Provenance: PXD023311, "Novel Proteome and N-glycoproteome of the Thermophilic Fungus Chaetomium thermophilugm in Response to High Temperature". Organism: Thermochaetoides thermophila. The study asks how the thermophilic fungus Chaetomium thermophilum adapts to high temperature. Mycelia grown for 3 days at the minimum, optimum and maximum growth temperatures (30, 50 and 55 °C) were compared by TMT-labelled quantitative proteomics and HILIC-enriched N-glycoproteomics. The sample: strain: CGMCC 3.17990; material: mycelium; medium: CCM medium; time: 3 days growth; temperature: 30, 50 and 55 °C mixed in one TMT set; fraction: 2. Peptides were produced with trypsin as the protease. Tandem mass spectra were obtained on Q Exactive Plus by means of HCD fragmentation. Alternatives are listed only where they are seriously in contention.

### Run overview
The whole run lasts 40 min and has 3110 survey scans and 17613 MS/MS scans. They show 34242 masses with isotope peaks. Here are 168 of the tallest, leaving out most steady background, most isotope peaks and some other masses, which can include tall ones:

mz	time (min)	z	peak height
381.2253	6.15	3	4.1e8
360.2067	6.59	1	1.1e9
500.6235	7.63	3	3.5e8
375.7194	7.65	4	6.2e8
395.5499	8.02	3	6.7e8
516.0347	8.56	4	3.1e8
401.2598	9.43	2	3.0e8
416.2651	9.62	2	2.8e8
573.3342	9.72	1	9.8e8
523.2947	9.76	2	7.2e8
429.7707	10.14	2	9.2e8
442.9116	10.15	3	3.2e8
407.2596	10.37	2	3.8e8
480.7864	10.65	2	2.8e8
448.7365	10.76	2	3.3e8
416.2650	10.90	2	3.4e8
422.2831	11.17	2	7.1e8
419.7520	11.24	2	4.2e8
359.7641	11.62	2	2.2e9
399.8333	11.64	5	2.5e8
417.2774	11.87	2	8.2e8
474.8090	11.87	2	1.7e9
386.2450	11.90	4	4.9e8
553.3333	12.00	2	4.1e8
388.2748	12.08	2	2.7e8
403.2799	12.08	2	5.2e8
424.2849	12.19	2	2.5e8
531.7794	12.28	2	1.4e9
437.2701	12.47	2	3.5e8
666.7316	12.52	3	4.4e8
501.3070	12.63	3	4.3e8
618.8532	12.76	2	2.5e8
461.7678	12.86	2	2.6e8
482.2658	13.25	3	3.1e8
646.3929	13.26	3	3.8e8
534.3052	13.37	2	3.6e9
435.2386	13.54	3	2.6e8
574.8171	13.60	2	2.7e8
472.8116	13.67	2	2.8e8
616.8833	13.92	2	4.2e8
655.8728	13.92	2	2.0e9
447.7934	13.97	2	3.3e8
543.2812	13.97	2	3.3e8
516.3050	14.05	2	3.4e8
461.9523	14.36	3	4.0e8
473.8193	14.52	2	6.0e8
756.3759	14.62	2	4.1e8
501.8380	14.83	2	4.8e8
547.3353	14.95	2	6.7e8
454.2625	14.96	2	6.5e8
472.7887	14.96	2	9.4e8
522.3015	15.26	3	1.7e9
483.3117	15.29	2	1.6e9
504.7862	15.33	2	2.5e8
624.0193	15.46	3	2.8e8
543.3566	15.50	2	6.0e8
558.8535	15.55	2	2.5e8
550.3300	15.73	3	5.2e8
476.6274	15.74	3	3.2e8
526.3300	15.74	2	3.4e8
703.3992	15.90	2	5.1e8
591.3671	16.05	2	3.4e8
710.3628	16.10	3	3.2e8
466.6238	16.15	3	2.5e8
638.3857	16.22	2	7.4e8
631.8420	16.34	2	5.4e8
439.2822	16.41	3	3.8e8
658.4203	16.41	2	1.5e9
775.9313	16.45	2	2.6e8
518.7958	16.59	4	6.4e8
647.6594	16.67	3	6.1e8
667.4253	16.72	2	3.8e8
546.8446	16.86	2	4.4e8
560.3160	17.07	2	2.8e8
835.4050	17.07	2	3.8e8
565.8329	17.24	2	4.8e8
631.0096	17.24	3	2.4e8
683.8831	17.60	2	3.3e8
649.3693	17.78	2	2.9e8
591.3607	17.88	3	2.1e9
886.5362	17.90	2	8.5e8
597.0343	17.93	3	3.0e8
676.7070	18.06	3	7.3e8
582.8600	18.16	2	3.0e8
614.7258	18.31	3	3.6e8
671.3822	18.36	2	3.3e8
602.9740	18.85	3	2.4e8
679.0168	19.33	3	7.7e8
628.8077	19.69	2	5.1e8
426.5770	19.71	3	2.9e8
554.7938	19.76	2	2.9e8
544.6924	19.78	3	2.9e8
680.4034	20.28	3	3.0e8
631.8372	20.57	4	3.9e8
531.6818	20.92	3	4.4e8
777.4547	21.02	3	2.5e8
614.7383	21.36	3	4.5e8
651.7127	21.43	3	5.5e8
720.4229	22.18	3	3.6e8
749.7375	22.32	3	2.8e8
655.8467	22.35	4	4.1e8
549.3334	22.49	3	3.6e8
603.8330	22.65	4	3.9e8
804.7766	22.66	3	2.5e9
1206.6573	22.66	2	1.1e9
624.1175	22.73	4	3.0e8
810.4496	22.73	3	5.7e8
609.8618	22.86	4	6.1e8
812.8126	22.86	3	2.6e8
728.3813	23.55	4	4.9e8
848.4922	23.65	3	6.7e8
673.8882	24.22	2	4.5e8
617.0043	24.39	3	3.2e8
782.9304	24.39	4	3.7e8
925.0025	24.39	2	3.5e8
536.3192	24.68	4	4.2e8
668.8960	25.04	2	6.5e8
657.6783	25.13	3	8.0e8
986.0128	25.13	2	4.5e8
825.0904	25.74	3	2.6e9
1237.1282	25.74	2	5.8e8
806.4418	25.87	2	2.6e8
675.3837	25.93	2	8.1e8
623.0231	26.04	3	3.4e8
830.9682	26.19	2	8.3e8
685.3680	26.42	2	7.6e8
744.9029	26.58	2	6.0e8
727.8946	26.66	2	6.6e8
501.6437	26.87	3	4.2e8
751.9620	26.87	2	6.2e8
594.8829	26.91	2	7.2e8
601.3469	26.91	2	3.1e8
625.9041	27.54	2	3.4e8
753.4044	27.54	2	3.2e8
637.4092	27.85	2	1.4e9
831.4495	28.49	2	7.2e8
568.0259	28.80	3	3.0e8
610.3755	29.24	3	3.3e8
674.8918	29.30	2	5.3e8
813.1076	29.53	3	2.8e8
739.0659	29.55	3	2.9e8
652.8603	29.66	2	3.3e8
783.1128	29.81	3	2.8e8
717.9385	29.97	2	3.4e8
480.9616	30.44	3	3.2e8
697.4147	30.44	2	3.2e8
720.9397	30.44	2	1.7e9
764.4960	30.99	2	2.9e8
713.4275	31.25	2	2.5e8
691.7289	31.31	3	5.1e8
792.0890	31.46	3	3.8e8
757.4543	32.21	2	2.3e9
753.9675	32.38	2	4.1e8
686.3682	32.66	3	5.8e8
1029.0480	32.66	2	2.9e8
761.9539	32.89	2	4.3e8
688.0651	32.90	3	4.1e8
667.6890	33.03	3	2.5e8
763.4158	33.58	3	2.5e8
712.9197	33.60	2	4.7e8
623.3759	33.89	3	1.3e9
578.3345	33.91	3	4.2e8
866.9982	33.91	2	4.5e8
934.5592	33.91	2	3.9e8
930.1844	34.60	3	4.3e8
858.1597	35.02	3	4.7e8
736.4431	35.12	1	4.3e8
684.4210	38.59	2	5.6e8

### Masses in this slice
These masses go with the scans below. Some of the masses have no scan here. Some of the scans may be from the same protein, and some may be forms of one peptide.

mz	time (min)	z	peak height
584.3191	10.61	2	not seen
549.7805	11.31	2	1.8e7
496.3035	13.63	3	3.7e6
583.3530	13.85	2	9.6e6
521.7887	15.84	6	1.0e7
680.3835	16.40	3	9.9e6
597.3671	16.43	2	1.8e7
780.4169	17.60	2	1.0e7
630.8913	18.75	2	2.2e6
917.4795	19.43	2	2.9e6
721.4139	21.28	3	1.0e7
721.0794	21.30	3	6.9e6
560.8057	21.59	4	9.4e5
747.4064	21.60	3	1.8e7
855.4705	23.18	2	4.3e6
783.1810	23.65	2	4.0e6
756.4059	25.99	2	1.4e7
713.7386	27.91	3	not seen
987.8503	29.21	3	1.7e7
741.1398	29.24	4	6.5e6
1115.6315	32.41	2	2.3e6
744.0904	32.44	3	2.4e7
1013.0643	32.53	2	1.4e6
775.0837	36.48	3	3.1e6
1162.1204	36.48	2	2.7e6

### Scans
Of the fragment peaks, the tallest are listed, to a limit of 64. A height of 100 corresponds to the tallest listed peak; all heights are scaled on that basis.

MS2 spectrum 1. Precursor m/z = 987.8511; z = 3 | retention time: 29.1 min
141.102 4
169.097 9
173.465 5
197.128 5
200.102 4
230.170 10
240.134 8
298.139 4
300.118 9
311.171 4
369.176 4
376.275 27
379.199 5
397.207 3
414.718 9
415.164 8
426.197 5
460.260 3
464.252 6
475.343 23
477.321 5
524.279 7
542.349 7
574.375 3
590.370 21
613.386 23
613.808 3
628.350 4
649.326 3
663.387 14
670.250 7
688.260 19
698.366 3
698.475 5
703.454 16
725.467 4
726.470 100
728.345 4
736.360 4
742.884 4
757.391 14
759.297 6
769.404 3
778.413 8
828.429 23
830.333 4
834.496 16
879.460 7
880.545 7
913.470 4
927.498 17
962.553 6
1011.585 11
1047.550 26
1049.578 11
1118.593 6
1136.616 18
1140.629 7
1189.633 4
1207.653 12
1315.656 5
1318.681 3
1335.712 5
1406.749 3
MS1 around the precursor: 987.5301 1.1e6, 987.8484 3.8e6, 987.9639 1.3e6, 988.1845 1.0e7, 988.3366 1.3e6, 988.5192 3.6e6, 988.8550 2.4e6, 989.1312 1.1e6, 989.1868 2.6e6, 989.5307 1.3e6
Fragment annotation: AQ internal at 200.102, tag ion at 230.170, y1 at 376.275, PGME internal at 415.164, y2 at 475.343, b3 at 542.349, y3 at 590.370, b4 at 613.386, a5 at 698.475, y4 at 703.454, b5 at 726.470, y5 at 834.496, b7 at 880.545, y6 at 962.553, b8 at 1011.585, y7 at 1049.578, y8 at 1136.616, b9 at 1140.629, y9-H2O at 1189.633, y9 at 1207.653, y10-NH3 at 1318.681, y10 at 1335.712, y11 at 1406.749
Assignment: [+229.1629]-IAQALPGMEGTDAAAQASSQMIDVK[+229.1629]
Confidence in the match: 99%

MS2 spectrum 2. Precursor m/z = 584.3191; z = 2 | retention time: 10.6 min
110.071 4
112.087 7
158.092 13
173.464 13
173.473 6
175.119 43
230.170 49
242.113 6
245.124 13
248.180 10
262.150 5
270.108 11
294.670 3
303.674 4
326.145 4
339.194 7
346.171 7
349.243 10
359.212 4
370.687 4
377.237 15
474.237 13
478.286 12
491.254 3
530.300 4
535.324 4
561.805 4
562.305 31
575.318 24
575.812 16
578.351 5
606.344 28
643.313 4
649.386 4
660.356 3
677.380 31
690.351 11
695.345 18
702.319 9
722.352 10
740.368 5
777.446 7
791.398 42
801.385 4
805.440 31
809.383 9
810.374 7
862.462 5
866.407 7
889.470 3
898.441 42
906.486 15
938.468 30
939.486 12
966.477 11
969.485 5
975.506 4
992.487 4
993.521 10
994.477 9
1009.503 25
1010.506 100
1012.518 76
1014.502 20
Fragment annotation: R-NH3 immonium at 112.087, y1-NH3 at 158.092, y1 at 175.119, tag ion at 230.170, y2-NH3 at 245.124, y2 at 262.150, y3-NH3 at 346.171, a1 at 349.243, b1 at 377.237, b2 at 478.286, y4 at 491.254, p-H2O 2+ at 575.318, a3 at 578.351, b3 at 606.344, a4 at 649.386, b4-NH3 at 660.356, b4 at 677.380, y6 at 690.351, a5 at 777.446, y7 at 791.398, b5 at 805.440, b6 at 906.486, b7-H2O at 975.506, b7 at 993.521
Assignment: [+229.1629]-FTQAQTSR
Confidence in the match: 99%

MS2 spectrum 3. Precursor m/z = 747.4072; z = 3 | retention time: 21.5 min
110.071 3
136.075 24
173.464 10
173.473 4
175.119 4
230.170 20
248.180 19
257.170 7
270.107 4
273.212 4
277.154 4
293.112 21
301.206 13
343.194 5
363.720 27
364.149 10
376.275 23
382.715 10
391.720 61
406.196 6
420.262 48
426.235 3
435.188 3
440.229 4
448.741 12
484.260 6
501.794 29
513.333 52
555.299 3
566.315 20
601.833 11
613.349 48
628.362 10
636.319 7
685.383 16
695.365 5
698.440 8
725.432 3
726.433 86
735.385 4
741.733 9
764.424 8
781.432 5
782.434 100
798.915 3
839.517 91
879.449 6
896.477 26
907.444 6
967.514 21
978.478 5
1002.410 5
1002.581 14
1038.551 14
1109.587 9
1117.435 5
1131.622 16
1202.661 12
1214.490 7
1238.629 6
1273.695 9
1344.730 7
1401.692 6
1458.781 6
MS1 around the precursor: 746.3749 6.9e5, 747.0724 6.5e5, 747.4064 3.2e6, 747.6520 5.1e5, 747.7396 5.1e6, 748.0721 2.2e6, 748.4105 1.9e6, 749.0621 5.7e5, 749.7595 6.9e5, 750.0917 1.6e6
Fragment annotation: H immonium at 110.071, Y immonium at 136.075, tag ion at 230.170, y2 2+ at 257.170, PGD internal at 270.107, a1 at 273.212, IY internal at 277.154, YE internal at 293.112, b1 at 301.206, y4 2+ at 343.194, YEA internal at 364.149, y1 at 376.275, y5-H2O 2+ at 382.715, y5 2+ at 391.720, IYE internal at 406.196, PTNI internal at 426.235, YEAA internal at 435.188, y6-NH3 2+ at 440.229, y6 2+ at 448.741, y7 2+ at 484.260, y2 at 513.333, y9 2+ at 555.299, b4 at 613.349, y3 at 628.362, y4 at 685.383, a5 at 698.440, b5 at 726.433, p-NH3 3+ at 741.733, y5-H2O at 764.424, y5 at 782.434, b6 at 839.517, y6-NH3 at 879.449, y6 at 896.477, y7 at 967.514, b7 at 1002.581, y8 at 1038.551, y9 at 1109.587, b8 at 1131.622, b9 at 1202.661, y10 at 1238.629, b10 at 1273.695, b11 at 1344.730, y11 at 1401.692, b12 at 1458.781
Assignment: [+229.1629]-APTNIIYEAAANPGDHK[+229.1629]
Confidence in the match: 99%

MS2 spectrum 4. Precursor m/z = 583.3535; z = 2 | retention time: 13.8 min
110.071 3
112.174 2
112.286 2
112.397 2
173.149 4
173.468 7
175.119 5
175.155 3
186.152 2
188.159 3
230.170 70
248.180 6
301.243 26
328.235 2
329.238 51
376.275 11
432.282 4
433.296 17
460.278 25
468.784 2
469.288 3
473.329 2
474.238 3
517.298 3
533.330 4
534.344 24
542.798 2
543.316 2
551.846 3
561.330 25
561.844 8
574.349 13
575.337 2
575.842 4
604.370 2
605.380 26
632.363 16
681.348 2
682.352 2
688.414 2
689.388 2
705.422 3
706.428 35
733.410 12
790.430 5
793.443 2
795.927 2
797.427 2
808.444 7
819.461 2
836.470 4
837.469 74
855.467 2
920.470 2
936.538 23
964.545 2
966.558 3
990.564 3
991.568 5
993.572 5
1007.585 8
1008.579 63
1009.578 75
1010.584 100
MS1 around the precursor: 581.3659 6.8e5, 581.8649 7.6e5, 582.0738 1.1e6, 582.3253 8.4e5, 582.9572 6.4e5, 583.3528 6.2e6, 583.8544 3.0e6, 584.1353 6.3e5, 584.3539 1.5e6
Fragment annotation: tag ion at 230.170, a1 at 301.243, b1 at 329.238, y1 at 376.275, a2 at 432.282, y2 at 433.296, b2 at 460.278, a3 at 533.330, y3 at 534.344, b3-H2O at 543.316, b3 at 561.330, p-H2O 2+ at 574.349, a4 at 604.370, y4 at 605.380, b4 at 632.363, y5-H2O at 688.414, y5 at 706.428, b5 at 733.410, b6 at 790.430, y6-H2O at 819.461, y6 at 837.469
Assignment: [+229.1629]-VMTATGK[+229.1629]
Confidence in the match: 99%

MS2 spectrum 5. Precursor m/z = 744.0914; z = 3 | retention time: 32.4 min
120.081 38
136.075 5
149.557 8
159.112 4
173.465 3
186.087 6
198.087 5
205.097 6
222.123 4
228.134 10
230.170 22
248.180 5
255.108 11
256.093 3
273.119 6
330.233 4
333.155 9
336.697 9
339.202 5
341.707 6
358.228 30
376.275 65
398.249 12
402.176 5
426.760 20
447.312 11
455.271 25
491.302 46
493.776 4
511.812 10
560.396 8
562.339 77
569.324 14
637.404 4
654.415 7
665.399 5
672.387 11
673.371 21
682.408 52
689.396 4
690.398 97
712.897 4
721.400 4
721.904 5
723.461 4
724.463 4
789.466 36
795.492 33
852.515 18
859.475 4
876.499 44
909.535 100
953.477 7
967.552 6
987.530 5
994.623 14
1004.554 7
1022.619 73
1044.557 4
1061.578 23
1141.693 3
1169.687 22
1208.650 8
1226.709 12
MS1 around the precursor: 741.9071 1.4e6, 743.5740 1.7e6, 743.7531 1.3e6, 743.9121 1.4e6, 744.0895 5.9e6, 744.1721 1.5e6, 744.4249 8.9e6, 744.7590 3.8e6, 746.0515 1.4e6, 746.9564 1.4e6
Fragment annotation: F immonium at 120.081, GQ internal at 186.087, FG internal at 205.097, VQ internal at 228.134, tag ion at 230.170, GQS-H2O internal at 255.108, GQS internal at 273.119, a1 at 330.233, FGQ internal at 333.155, y4-H2O 2+ at 336.697, b1 at 358.228, y1 at 376.275, y2 at 491.302, y7-H2O 2+ at 493.776, y3 at 562.339, b4 at 569.324, a5 at 654.415, y4-H2O at 672.387, y4-NH3 at 673.371, b5 at 682.408, y4 at 690.398, y5 at 789.466, b6 at 795.492, b7 at 852.515, y6-NH3 at 859.475, y6 at 876.499, b8 at 909.535, y7-NH3 at 987.530, a9 at 994.623, y7 at 1004.554, b9 at 1022.619, y8-NH3 at 1044.557, y8 at 1061.578, a10 at 1141.693, b10 at 1169.687, y9 at 1208.650, b11 at 1226.709
Assignment: [+229.1629]-QPGGLLGGLFGQSVQADK[+229.1629]
Confidence in the match: 99%

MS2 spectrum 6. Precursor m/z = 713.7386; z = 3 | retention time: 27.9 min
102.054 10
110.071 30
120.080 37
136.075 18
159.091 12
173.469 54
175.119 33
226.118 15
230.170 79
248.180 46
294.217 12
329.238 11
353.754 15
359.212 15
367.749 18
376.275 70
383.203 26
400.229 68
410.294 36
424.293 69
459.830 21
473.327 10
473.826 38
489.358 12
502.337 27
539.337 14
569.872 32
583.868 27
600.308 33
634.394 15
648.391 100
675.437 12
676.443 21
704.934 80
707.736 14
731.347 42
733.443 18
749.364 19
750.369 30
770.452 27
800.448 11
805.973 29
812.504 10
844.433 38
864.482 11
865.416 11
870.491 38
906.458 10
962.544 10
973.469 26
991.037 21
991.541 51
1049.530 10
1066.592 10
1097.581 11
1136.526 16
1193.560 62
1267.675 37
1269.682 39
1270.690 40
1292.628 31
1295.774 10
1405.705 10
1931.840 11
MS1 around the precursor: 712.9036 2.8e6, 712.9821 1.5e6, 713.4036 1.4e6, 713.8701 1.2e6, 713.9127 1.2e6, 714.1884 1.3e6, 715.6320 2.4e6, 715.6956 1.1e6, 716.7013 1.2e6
Fragment annotation: E immonium at 102.054, F immonium at 120.080, Y immonium at 136.075, y1 at 175.119, PQ internal at 226.118, tag ion at 230.170, b1 2+ at 294.217, b2 2+ at 367.749, y3-NH3 at 383.203, y3 at 400.229, b3 2+ at 424.293, b4 2+ at 473.826, b5 2+ at 502.337, b6 2+ at 583.868, y5 at 600.308, b7 2+ at 648.391, b8 2+ at 704.934, p-H2O 3+ at 707.736, y6 at 731.347, b9 2+ at 770.452, b10 2+ at 805.973, y7 at 844.433, b11 2+ at 870.491, y8 at 973.469, y10 at 1193.560, y11 at 1292.628, b7 at 1295.774, y12 at 1405.705
Assignment: [+229.1629]-K[+229.1629]FLVGYELMAEPQR
Confidence in the match: 99%

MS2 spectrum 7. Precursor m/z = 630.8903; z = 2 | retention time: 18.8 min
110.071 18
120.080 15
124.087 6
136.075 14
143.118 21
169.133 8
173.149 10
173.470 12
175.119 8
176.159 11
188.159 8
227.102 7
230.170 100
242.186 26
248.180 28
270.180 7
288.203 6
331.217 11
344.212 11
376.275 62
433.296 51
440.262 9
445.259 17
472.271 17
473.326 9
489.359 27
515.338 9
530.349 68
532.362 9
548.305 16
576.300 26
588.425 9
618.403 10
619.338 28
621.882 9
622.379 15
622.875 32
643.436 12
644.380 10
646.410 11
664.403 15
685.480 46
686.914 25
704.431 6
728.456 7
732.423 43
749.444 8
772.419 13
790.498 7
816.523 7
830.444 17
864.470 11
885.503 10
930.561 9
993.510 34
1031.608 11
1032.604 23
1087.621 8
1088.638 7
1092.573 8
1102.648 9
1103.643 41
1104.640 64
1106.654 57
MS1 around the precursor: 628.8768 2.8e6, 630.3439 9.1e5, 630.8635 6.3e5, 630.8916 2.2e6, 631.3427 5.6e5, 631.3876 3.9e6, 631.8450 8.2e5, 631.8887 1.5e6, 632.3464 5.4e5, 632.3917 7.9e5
Fragment annotation: tag ion at 230.170, b1 at 331.217, y1 at 376.275, b2 at 445.259, y2 at 489.359, a3 at 548.305, b3 at 576.300, y3 at 588.425, p-H2O 2+ at 621.882, p-NH3 2+ at 622.379, y4 at 685.480, b5 at 772.419, y5 at 816.523, b6 at 885.503, y6 at 930.561
Assignment: [+229.1629]-TNMPVIK[+229.1629]
Confidence in the match: 99%

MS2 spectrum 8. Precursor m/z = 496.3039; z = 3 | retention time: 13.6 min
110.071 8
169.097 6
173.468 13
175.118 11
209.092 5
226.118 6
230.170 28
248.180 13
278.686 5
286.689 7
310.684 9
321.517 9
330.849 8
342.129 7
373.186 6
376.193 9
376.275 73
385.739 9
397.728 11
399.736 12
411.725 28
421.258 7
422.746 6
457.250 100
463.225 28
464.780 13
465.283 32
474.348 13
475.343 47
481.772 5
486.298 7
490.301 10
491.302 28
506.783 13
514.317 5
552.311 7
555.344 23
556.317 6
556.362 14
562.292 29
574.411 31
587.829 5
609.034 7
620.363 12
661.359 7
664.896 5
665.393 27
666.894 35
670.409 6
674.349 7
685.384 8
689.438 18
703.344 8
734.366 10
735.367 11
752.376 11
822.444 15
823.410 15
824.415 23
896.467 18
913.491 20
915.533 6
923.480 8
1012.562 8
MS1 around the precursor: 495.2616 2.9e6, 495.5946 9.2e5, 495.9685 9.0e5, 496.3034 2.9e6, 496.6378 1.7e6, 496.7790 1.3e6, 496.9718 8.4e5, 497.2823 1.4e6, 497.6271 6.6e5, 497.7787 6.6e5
Fragment annotation: tag ion at 230.170, b3 2+ at 286.689, PED internal at 342.129, y1 at 376.275, b5 2+ at 399.736, b6 2+ at 457.250, y2 at 475.343, p-H2O 3+ at 490.301, b7 2+ at 506.783, b3-NH3 at 555.344, b8 2+ at 556.317, y3 at 574.411, y4 at 689.438, b6-NH3 at 896.467, b6 at 913.491, y6 at 915.533, b7 at 1012.562
Assignment: [+229.1629]-RVSPEDVVK[+229.1629]
Confidence in the match: 99%

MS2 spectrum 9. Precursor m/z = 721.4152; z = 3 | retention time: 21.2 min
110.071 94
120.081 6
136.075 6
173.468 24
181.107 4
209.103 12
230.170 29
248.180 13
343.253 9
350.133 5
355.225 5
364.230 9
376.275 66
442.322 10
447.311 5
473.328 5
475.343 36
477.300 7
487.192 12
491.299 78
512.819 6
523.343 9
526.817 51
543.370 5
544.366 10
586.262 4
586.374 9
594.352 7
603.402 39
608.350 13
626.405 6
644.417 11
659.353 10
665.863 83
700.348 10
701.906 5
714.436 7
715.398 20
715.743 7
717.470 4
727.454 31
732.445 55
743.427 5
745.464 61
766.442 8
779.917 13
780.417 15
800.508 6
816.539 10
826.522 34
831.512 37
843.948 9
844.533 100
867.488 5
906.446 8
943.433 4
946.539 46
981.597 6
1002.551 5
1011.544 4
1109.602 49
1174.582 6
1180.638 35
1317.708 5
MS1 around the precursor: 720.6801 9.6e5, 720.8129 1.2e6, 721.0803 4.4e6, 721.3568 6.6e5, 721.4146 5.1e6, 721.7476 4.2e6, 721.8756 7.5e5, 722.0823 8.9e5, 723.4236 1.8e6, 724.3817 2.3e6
Fragment annotation: H immonium at 110.071, Y immonium at 136.075, HA-CO internal at 181.107, HA internal at 209.103, tag ion at 230.170, b1 at 343.253, AYD internal at 350.133, y1 at 376.275, b2 at 442.322, y2 at 475.343, HAYD internal at 487.192, b7 2+ at 491.299, b8 2+ at 526.817, b3 at 543.370, y3-NH3 at 586.374, y3 at 603.402, b9 2+ at 608.350, b4-H2O at 626.405, b4 at 644.417, y9 2+ at 659.353, b10 2+ at 665.863, y4-H2O at 714.436, b11 2+ at 715.398, a5 at 717.470, b5-H2O at 727.454, y4 at 732.445, b5 at 745.464, b12 2+ at 779.917, b12 2+ iso1 at 780.417, a6 at 816.539, b6-H2O at 826.522, y5 at 831.512, b13 2+ at 843.948, b6 at 844.533, y6 at 946.539, b7 at 981.597, y7 at 1109.602, y8 at 1180.638, y9 at 1317.708
Assignment: [+229.1629]-LVTTTVHAYDVEQVK[+229.1629] isolated at M+1
Confidence in the match: 99%

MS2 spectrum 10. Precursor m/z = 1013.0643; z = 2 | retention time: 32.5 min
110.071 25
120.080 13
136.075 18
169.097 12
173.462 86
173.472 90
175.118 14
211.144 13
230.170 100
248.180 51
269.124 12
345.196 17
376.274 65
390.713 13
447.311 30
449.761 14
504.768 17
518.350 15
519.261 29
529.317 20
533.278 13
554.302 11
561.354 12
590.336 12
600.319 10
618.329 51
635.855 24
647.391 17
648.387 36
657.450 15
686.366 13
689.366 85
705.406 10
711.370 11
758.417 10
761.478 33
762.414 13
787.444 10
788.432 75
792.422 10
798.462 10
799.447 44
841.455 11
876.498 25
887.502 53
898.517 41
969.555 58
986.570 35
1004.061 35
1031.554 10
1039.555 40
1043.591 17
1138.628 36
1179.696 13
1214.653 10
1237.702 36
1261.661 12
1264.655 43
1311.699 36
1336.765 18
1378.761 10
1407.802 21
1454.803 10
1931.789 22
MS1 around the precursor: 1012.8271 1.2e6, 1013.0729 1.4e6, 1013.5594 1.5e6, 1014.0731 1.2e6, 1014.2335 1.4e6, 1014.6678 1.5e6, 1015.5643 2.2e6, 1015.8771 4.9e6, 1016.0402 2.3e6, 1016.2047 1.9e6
Fragment annotation: Y immonium at 136.075, tag ion at 230.170, b1 at 345.196, y1 at 376.274, y2 at 447.311, b3 at 519.261, y3 at 561.354, a4 at 590.336, b4-H2O at 600.319, b4 at 618.329, y4 at 648.387, b5 at 689.366, y5 at 761.478, b6 at 788.432, y6 at 876.498, b7 at 887.502, b8 at 986.570, p-H2O 2+ at 1004.061, y7 at 1039.555, y8 at 1138.628, y9 at 1237.702, b10 at 1264.655, y10 at 1336.765, y11 at 1407.802
Assignment: [+229.1629]-DSSVAVVVYDISNAK[+229.1629]
Confidence in the match: 99%

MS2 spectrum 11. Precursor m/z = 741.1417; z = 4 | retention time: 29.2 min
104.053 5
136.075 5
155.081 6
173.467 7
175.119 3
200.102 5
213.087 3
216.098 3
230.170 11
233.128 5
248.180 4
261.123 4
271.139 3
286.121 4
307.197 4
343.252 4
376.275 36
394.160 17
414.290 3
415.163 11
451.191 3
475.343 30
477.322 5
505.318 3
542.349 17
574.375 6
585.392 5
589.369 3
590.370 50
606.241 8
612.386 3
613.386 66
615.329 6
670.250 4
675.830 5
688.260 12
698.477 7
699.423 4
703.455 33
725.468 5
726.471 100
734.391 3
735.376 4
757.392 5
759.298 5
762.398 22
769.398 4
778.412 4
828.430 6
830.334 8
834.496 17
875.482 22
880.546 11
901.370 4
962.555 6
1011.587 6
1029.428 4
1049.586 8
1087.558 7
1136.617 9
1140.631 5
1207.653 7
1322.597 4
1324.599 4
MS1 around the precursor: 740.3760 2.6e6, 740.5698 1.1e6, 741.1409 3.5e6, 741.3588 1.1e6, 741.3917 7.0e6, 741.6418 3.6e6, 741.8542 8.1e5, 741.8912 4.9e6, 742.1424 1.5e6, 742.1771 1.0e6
The same neutral mass as scan 1, in a different charge state and at about the same time. Recurring here: that scan's y2, y3, y4, y5, y6, y7, y8 and y9.
Fragment annotation: M immonium at 104.053, PG internal at 155.081, AQ internal at 200.102, SQ internal at 216.098, tag ion at 230.170, AQA internal at 271.139, PGM internal at 286.121, b1 at 343.252, y1 at 376.275, b2 at 414.290, PGME internal at 415.163, y2 at 475.343, b3 at 542.349, a4 at 585.392, y3 at 590.370, b4 at 613.386, a5 at 698.477, y4 at 703.455, b5 at 726.471, y5 at 834.496, b7 at 880.546, y6 at 962.555, b8 at 1011.587, y7 at 1049.586, y8 at 1136.617, b9 at 1140.631, y9 at 1207.653
Assignment: [+229.1629]-IAQALPGMEGTDAAAQASSQMIDVK[+229.1629]
Confidence in the match: 99%

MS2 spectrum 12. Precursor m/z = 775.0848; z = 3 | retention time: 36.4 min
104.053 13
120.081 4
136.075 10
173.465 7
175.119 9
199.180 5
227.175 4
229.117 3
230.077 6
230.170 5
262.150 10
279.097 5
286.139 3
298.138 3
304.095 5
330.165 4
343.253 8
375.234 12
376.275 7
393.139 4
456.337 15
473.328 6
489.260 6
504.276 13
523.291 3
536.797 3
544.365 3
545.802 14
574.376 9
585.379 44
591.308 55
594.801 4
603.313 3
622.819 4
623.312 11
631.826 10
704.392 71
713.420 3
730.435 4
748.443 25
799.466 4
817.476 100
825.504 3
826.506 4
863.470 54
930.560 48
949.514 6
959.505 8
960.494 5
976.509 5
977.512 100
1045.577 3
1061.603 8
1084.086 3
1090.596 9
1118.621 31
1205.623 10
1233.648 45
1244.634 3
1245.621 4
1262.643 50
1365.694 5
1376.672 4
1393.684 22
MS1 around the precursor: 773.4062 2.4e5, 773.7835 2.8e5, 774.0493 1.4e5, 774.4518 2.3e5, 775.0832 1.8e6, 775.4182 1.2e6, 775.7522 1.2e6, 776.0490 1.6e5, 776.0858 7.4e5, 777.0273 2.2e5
Fragment annotation: M immonium at 104.053, Y immonium at 136.075, y1 at 175.119, IL-CO internal at 199.180, IL internal at 227.175, ID internal at 229.117, DN internal at 230.077, tag ion at 230.170, y2 at 262.150, YD internal at 279.097, IDG internal at 286.139, DGM internal at 304.095, LSE internal at 330.165, b1 at 343.253, y3 at 375.234, YDN internal at 393.139, b2 at 456.337, y4 at 504.276, b3 at 585.379, y5 at 591.308, y6 at 704.392, b4-H2O at 730.435, b4 at 748.443, y7-H2O at 799.466, y7 at 817.476, b5 at 863.470, y8 at 930.560, a6 at 949.514, b6-H2O at 959.505, b6-NH3 at 960.494, b6 at 977.512, y9 at 1061.603, b7 at 1090.596, y10 at 1118.621, b8 at 1205.623, y11 at 1233.648, b9-H2O at 1244.634, b9-NH3 at 1245.621, b9 at 1262.643, a10 at 1365.694, b10 at 1393.684
Assignment: [+229.1629]-LLEYDNIDGMILLSELSR
Confidence in the match: 99%

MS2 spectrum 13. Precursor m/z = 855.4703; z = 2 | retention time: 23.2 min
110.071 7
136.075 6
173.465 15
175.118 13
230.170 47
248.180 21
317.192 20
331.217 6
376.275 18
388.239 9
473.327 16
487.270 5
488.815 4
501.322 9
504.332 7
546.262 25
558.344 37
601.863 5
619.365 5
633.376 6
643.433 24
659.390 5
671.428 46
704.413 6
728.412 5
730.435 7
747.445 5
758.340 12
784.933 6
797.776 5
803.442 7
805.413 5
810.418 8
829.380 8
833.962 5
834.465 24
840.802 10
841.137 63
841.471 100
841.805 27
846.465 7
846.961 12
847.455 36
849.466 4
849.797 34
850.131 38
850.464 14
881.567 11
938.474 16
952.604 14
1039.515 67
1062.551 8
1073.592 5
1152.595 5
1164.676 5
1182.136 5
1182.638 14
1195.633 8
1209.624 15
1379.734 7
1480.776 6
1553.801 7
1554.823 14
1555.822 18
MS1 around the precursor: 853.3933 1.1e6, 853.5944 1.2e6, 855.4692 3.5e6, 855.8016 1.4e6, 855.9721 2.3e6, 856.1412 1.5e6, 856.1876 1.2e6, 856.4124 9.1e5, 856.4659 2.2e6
Fragment annotation: y1 at 175.118, tag ion at 230.170, y3 at 317.192, b1 at 331.217, b2 at 388.239, a3 at 473.327, b3 at 501.322, y5 at 546.262, b4 at 558.344, a5 at 643.433, b5 at 671.428, y7 at 758.340, y8 at 829.380, p-H2O 2+ at 846.465, p-NH3 2+ at 846.961, b7 at 881.567, b8 at 952.604, y10 at 1039.515, y11 at 1152.595, b10 at 1164.676, y12 at 1209.624, y14 at 1379.734
Assignment: [+229.1629]-TGLGIPLAPDNDAAR
Confidence in the match: 99%

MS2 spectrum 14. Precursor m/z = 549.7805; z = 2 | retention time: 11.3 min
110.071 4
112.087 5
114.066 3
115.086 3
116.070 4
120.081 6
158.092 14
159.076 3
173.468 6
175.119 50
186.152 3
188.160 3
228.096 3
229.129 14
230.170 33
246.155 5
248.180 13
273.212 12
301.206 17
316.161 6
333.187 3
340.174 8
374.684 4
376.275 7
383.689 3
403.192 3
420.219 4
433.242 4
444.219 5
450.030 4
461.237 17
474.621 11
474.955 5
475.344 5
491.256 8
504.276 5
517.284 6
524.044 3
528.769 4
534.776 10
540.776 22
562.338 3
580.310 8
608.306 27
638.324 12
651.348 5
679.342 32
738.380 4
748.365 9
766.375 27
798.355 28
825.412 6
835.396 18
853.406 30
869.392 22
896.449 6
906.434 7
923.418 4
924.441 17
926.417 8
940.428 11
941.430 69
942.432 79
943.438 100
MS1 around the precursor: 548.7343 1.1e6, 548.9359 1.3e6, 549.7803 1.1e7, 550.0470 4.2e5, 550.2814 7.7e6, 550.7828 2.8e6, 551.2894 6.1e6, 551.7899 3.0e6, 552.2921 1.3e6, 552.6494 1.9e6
Fragment annotation: R-NH3 immonium at 112.087, F immonium at 120.081, y1-NH3 at 158.092, AS internal at 159.076, y1 at 175.119, y2-NH3 at 229.129, tag ion at 230.170, y2 at 246.155, a1 at 273.212, b1 at 301.206, y3-NH3 at 316.161, y3 at 333.187, y4-NH3 at 403.192, y4 at 420.219, a2 at 433.242, b2 at 461.237, y5 at 491.256, p-H2O 2+ at 540.776, a3 at 580.310, b3 at 608.306, y6 at 638.324, a4 at 651.348, b4 at 679.342, a5 at 738.380, b5-H2O at 748.365, b5 at 766.375, y7 at 798.355, a6 at 825.412, b6-H2O at 835.396, b6 at 853.406, a7 at 896.449, b7-H2O at 906.434, b7 at 924.441
Assignment: [+229.1629]-AC[+57.0215]FASSAR
Confidence in the match: 99%

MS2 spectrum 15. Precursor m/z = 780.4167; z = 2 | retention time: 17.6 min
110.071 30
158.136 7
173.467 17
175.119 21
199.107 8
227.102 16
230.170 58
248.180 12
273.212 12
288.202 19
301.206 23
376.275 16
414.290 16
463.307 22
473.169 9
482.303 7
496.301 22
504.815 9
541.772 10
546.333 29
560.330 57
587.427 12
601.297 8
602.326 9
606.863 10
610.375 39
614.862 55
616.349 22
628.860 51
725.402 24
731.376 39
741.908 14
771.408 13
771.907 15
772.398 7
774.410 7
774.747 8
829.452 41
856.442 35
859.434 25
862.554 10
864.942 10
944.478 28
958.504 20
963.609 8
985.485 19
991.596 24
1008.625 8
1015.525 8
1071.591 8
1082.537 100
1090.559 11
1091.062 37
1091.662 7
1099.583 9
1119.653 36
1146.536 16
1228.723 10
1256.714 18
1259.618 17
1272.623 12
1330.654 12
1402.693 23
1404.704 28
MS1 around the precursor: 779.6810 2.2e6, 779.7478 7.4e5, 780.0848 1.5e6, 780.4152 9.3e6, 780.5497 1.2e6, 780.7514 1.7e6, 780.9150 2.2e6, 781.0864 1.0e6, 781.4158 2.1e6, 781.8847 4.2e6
Fragment annotation: y1 at 175.119, tag ion at 230.170, a1 at 273.212, y2 at 288.202, b1 at 301.206, b2 at 414.290, y5 at 602.326, b4 at 616.349, b5 at 731.376, p-H2O 2+ at 771.408, p-NH3 2+ at 771.907, y7 at 829.452, b6 at 859.434, y8 at 944.478, b7 at 958.504, b8 at 1015.525, y10 at 1146.536, y11 at 1259.618, b10 at 1272.623
Assignment: [+229.1629]-ALSDDQVGQELR
Confidence in the match: 99%

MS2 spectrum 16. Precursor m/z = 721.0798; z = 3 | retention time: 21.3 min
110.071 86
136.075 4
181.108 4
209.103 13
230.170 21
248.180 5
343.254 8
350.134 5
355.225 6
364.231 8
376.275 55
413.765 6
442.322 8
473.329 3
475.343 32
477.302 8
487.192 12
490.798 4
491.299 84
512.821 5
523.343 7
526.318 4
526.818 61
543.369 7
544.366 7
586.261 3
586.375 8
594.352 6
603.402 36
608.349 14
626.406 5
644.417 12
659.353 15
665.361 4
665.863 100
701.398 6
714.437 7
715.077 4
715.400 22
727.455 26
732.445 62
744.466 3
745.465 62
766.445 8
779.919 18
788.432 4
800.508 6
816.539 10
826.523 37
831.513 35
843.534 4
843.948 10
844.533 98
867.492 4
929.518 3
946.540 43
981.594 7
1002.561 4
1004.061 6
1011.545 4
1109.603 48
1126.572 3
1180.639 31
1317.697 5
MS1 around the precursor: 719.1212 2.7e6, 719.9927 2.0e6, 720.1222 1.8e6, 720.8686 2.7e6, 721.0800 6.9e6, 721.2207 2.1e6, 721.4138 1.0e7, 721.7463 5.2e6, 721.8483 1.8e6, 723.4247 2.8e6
Fragment annotation: H immonium at 110.071, Y immonium at 136.075, HA-CO internal at 181.108, HA internal at 209.103, tag ion at 230.170, b1 at 343.254, AYD internal at 350.134, y1 at 376.275, b2 at 442.322, y2 at 475.343, HAYD internal at 487.192, b7 2+ at 491.299, b8 2+ at 526.818, b3 at 543.369, y3-NH3 at 586.375, y3 at 603.402, b9 2+ at 608.349, b4-H2O at 626.406, b4 at 644.417, y9 2+ at 659.353, b10 2+ at 665.863, y4-H2O at 714.437, p-H2O 3+ at 715.077, b11 2+ at 715.400, b5-H2O at 727.455, y4 at 732.445, b5 at 745.465, b12 2+ at 779.919, a6 at 816.539, b6-H2O at 826.523, y5 at 831.513, b13 2+ at 843.948, b6 at 844.533, y6-NH3 at 929.518, y6 at 946.540, b7 at 981.594, y7 at 1109.603, y8 at 1180.639, y9 at 1317.697
Assignment: [+229.1629]-LVTTTVHAYDVEQVK[+229.1629]
Confidence in the match: 99%

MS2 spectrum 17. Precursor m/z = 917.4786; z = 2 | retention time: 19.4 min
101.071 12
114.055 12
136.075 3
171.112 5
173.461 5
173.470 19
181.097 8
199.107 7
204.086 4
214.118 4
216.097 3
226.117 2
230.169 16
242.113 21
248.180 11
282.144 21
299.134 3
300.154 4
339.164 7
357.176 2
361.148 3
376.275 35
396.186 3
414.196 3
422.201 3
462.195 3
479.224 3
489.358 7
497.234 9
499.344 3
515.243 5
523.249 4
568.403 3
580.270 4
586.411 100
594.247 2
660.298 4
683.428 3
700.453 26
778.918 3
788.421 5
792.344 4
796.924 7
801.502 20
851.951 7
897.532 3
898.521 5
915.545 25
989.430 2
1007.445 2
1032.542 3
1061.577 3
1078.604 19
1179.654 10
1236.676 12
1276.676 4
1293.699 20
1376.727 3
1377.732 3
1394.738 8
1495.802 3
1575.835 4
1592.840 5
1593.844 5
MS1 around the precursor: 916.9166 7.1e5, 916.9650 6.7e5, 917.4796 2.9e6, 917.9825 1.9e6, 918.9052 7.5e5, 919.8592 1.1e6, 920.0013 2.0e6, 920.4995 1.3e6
Fragment annotation: Q immonium at 101.071, b1 at 114.055, Y immonium at 136.075, PT-CO internal at 171.112, PT-H2O internal at 181.097, PT internal at 199.107, a2 at 214.118, NT internal at 216.097, QP internal at 226.117, tag ion at 230.169, b2 at 242.113, PTT-H2O internal at 282.144, PTT internal at 300.154, b3 at 339.164, PTTG internal at 357.176, y1 at 376.275, PTTGG internal at 414.196, b4-H2O at 422.201, y2 at 489.358, PTTGGT internal at 515.243, b5-H2O at 523.249, y3-H2O at 568.403, b6-H2O at 580.270, y3 at 586.411, y4-NH3 at 683.428, y4 at 700.453, y13 2+ at 796.924, y5 at 801.502, y14-H2O 2+ at 851.951, y6-H2O at 897.532, y6-NH3 at 898.521, y6 at 915.545, y7-NH3 at 1061.577, y7 at 1078.604, y8 at 1179.654, y9 at 1236.676, y10-NH3 at 1276.676, y10 at 1293.699, y11-H2O at 1376.727, y11-H2O iso1 at 1377.732, y11 at 1394.738, y12 at 1495.802, y13 at 1592.840, y13 iso1 at 1593.844
Assignment: [+42.0106]-AQPTTGGTYNTNPLK[+229.1629]
Confidence in the match: 99%

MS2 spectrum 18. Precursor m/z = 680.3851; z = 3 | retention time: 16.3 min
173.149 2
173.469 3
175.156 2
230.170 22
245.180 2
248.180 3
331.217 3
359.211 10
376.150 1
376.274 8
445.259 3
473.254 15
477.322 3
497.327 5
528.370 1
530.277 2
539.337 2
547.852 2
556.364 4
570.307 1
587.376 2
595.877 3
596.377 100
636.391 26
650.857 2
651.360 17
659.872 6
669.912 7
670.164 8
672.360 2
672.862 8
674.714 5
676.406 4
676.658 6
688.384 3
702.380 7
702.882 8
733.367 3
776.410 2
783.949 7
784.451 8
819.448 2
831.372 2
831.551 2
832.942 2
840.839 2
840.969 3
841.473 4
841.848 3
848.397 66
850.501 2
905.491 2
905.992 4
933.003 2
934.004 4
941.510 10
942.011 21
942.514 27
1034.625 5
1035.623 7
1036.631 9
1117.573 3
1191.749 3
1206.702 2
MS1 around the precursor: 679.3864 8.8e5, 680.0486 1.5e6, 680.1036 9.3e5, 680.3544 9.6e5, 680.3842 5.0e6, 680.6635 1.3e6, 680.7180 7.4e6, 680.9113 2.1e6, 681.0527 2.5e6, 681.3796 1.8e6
Fragment annotation: tag ion at 230.170, a1 at 331.217, b1 at 359.211, PYD internal at 376.150, y1 at 376.274, a2 at 445.259, b2 at 473.254, y4 2+ at 497.327, y2 at 539.337, y5 2+ at 547.852, PTK[+229.1629] internal at 556.364, b3 at 570.307, y6-H2O 2+ at 587.376, y6 2+ at 596.377, y3 at 636.391, p-NH3 3+ at 674.714, b8 2+ at 702.380, b8 2+ iso1 at 702.882, b4 at 733.367, y9 2+ at 783.949, y9 2+ iso1 at 784.451, b5-NH3 at 831.372, y10 2+ at 840.969, y10 2+ iso1 at 841.473, b5 at 848.397, y6 at 1191.749
Assignment: [+229.1629]-ENPYDPTK[+229.1629]PYK[+229.1629]
Confidence in the match: 99%

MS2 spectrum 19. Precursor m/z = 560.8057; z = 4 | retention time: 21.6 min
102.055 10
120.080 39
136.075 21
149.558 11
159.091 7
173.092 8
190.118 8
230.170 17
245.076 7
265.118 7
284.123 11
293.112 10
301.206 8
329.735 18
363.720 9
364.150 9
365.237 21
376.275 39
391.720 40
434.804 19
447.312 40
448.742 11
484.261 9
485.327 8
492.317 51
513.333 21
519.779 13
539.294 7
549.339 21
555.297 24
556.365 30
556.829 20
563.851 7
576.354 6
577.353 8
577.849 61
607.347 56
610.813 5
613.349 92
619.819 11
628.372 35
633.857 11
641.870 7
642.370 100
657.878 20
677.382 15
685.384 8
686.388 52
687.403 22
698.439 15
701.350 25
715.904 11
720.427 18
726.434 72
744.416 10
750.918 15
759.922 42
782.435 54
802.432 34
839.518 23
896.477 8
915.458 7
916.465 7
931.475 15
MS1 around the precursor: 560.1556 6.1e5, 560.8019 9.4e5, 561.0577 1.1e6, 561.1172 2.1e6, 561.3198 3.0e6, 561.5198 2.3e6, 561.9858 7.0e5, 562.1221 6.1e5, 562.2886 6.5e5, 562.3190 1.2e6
The same neutral mass as scan 3, at another charge and at about the same time. The peaks in common include that scan's y2, y4, y5, y5 2+, y6, y6 2+, y7 2+ and y9 2+.
Fragment annotation: E immonium at 102.055, Y immonium at 136.075, tag ion at 230.170, b1 at 301.206, YEA internal at 364.150, y1 at 376.275, y5 2+ at 391.720, y6 2+ at 448.742, y7 2+ at 484.261, y2 at 513.333, y8 2+ at 519.779, y9 2+ at 555.297, y10-H2O 2+ at 610.813, b4 at 613.349, y10 2+ at 619.819, y4 at 685.384, a5 at 698.439, y11 2+ at 701.350, b5 at 726.434, y5 at 782.435, b6 at 839.518, y6 at 896.477
Assignment: [+229.1629]-APTNIIYEAAANPGDHK[+229.1629]
Confidence in the match: 99%

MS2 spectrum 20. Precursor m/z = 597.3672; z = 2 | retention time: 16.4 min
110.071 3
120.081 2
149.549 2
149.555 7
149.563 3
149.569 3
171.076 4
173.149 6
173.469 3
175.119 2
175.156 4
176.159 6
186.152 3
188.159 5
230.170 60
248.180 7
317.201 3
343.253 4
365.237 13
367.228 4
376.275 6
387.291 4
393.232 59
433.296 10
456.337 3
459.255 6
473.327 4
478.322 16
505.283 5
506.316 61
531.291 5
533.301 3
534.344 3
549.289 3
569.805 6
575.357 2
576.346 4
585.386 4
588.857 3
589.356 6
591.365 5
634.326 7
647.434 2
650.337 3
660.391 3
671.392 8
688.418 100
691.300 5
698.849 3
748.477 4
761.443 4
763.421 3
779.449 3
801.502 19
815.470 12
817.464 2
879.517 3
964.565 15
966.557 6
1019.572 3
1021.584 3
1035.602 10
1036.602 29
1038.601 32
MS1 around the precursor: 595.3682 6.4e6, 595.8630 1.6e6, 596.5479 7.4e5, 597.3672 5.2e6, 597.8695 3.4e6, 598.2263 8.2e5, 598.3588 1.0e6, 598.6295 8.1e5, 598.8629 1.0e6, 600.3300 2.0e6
Fragment annotation: nothing assigned
Assignment: unassigned

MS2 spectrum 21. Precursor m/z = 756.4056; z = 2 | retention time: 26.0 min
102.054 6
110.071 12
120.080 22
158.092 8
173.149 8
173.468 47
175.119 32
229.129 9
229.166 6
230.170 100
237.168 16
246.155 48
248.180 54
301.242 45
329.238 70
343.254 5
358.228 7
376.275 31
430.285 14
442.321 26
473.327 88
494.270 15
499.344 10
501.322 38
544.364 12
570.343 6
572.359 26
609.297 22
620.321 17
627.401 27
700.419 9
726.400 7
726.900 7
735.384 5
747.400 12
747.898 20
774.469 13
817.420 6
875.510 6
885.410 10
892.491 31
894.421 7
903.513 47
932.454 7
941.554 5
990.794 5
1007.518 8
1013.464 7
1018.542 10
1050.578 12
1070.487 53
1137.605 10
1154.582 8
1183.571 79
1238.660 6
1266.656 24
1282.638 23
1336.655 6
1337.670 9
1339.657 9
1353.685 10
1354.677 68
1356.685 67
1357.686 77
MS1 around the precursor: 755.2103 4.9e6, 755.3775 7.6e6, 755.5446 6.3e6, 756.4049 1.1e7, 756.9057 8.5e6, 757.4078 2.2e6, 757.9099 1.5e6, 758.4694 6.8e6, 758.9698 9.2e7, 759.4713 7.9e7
Fragment annotation: E immonium at 102.054, F immonium at 120.080, y1-NH3 at 158.092, y1 at 175.119, y2-NH3 at 229.129, tag ion at 230.170, y2 at 246.155, a1 at 301.242, b1 at 329.238, b2 at 442.321, b3 at 499.344, y5 at 609.297, b4 at 627.401, p-H2O 2+ at 747.400, p-NH3 2+ at 747.898, b5 at 774.469, a6 at 875.510, y7 at 885.410, b6 at 903.513, y8 at 1013.464, b7 at 1050.578, y9 at 1070.487, b8 at 1137.605, y10 at 1183.571, a9 at 1238.660, b9 at 1266.656
Assignment: [+229.1629]-VIGQFEFSEAR
Confidence in the match: 99%

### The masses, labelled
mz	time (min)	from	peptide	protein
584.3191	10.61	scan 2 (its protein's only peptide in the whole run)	[+229.1629]-FTQAQTSR	Zn(2)-C6 fungal-type domain-containing protein (G0SA88) (rests on one peptide)
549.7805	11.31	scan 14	[+229.1629]-AC[+57.0215]FASSAR	Small ribosomal subunit protein uS4m (G0S573)
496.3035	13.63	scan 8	[+229.1629]-RVSPEDVVK[+229.1629]	Eukaryotic translation initiation factor 2 subunit alpha (G0S597)
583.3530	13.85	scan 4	[+229.1629]-VMTATGK[+229.1629]	Small ribosomal subunit protein uS4m (G0S573)
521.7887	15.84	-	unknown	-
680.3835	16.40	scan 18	[+229.1629]-ENPYDPTK[+229.1629]PYK[+229.1629]	Small ribosomal subunit protein uS4m (G0S573)
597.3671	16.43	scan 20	unknown	-
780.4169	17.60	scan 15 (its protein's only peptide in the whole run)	[+229.1629]-ALSDDQVGQELR	Vacuolar ATP synthase subunit e-like protein (G0S198) (rests on one peptide)
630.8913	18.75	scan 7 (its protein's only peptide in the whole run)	[+229.1629]-TNMPVIK[+229.1629]	DDB1- and CUL4-associated factor 13 (G0RY94) (rests on one peptide)
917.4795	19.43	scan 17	[+42.0106]-AQPTTGGTYNTNPLK[+229.1629]	Putative GTP-binding protein (G0S496)
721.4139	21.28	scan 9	[+229.1629]-LVTTTVHAYDVEQVK[+229.1629] isolated at M+1	Putative inorganic phosphate transporter protein (G0RYQ7)
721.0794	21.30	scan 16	[+229.1629]-LVTTTVHAYDVEQVK[+229.1629]	Putative inorganic phosphate transporter protein (G0RYQ7)
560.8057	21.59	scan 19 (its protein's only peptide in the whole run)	[+229.1629]-APTNIIYEAAANPGDHK[+229.1629]	PITH domain-containing protein (G0RZC8) (rests on one peptide)
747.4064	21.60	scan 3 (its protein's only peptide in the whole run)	[+229.1629]-APTNIIYEAAANPGDHK[+229.1629]	PITH domain-containing protein (G0RZC8) (rests on one peptide)
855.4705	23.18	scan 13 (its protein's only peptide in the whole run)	[+229.1629]-TGLGIPLAPDNDAAR	Glutamine synthetase (G0SEA0) (rests on one peptide)
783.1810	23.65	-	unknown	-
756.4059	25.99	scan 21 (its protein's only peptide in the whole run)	[+229.1629]-VIGQFEFSEAR	Protein CFT1 (G0SCW0) (rests on one peptide)
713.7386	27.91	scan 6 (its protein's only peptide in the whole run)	[+229.1629]-K[+229.1629]FLVGYELMAEPQR	Galactose-1-phosphate uridylyltransferase (G0S7B3) (rests on one peptide)
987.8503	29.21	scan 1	[+229.1629]-IAQALPGMEGTDAAAQASSQMIDVK[+229.1629]	Putative GTP-binding protein (G0S496)
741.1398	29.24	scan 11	[+229.1629]-IAQALPGMEGTDAAAQASSQMIDVK[+229.1629]	Putative GTP-binding protein (G0S496)
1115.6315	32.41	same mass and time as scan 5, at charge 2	[+229.1629]-QPGGLLGGLFGQSVQADK[+229.1629]	Putative inorganic phosphate transporter protein (G0RYQ7)
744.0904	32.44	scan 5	[+229.1629]-QPGGLLGGLFGQSVQADK[+229.1629]	Putative inorganic phosphate transporter protein (G0RYQ7)
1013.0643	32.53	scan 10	[+229.1629]-DSSVAVVVYDISNAK[+229.1629]	Putative GTP-binding protein (G0S496)
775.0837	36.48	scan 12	[+229.1629]-LLEYDNIDGMILLSELSR	Eukaryotic translation initiation factor 2 subunit alpha (G0S597)
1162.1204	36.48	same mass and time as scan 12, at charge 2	[+229.1629]-LLEYDNIDGMILLSELSR	Eukaryotic translation initiation factor 2 subunit alpha (G0S597)

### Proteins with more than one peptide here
- Scans 1, 10, 11 and 17: 3 peptides of Putative GTP-binding protein (CTHT_0039390, G0S496, Chaetomium thermophilum). These scans cover residues 2-16, 91-105 and 176-200 of its 213 residues.
- Scans 4, 14 and 18: 3 peptides of Small ribosomal subunit protein uS4m (CTHT_0032490, G0S573, Chaetomium thermophilum). These scans cover residues 139-146, 184-190 and 408-418 of its 481 residues.
- Scans 5, 9 and 16: 2 peptides of Putative inorganic phosphate transporter protein (CTHT_0007540, G0RYQ7, Chaetomium thermophilum). These scans cover residues 81-95 and 157-174 of its 191 residues.
- Scans 8 and 12: 2 peptides of Eukaryotic translation initiation factor 2 subunit alpha (CTHT_0032740, G0S597, Chaetomium thermophilum). These scans cover residues 36-53 and 89-97 of its 310 residues.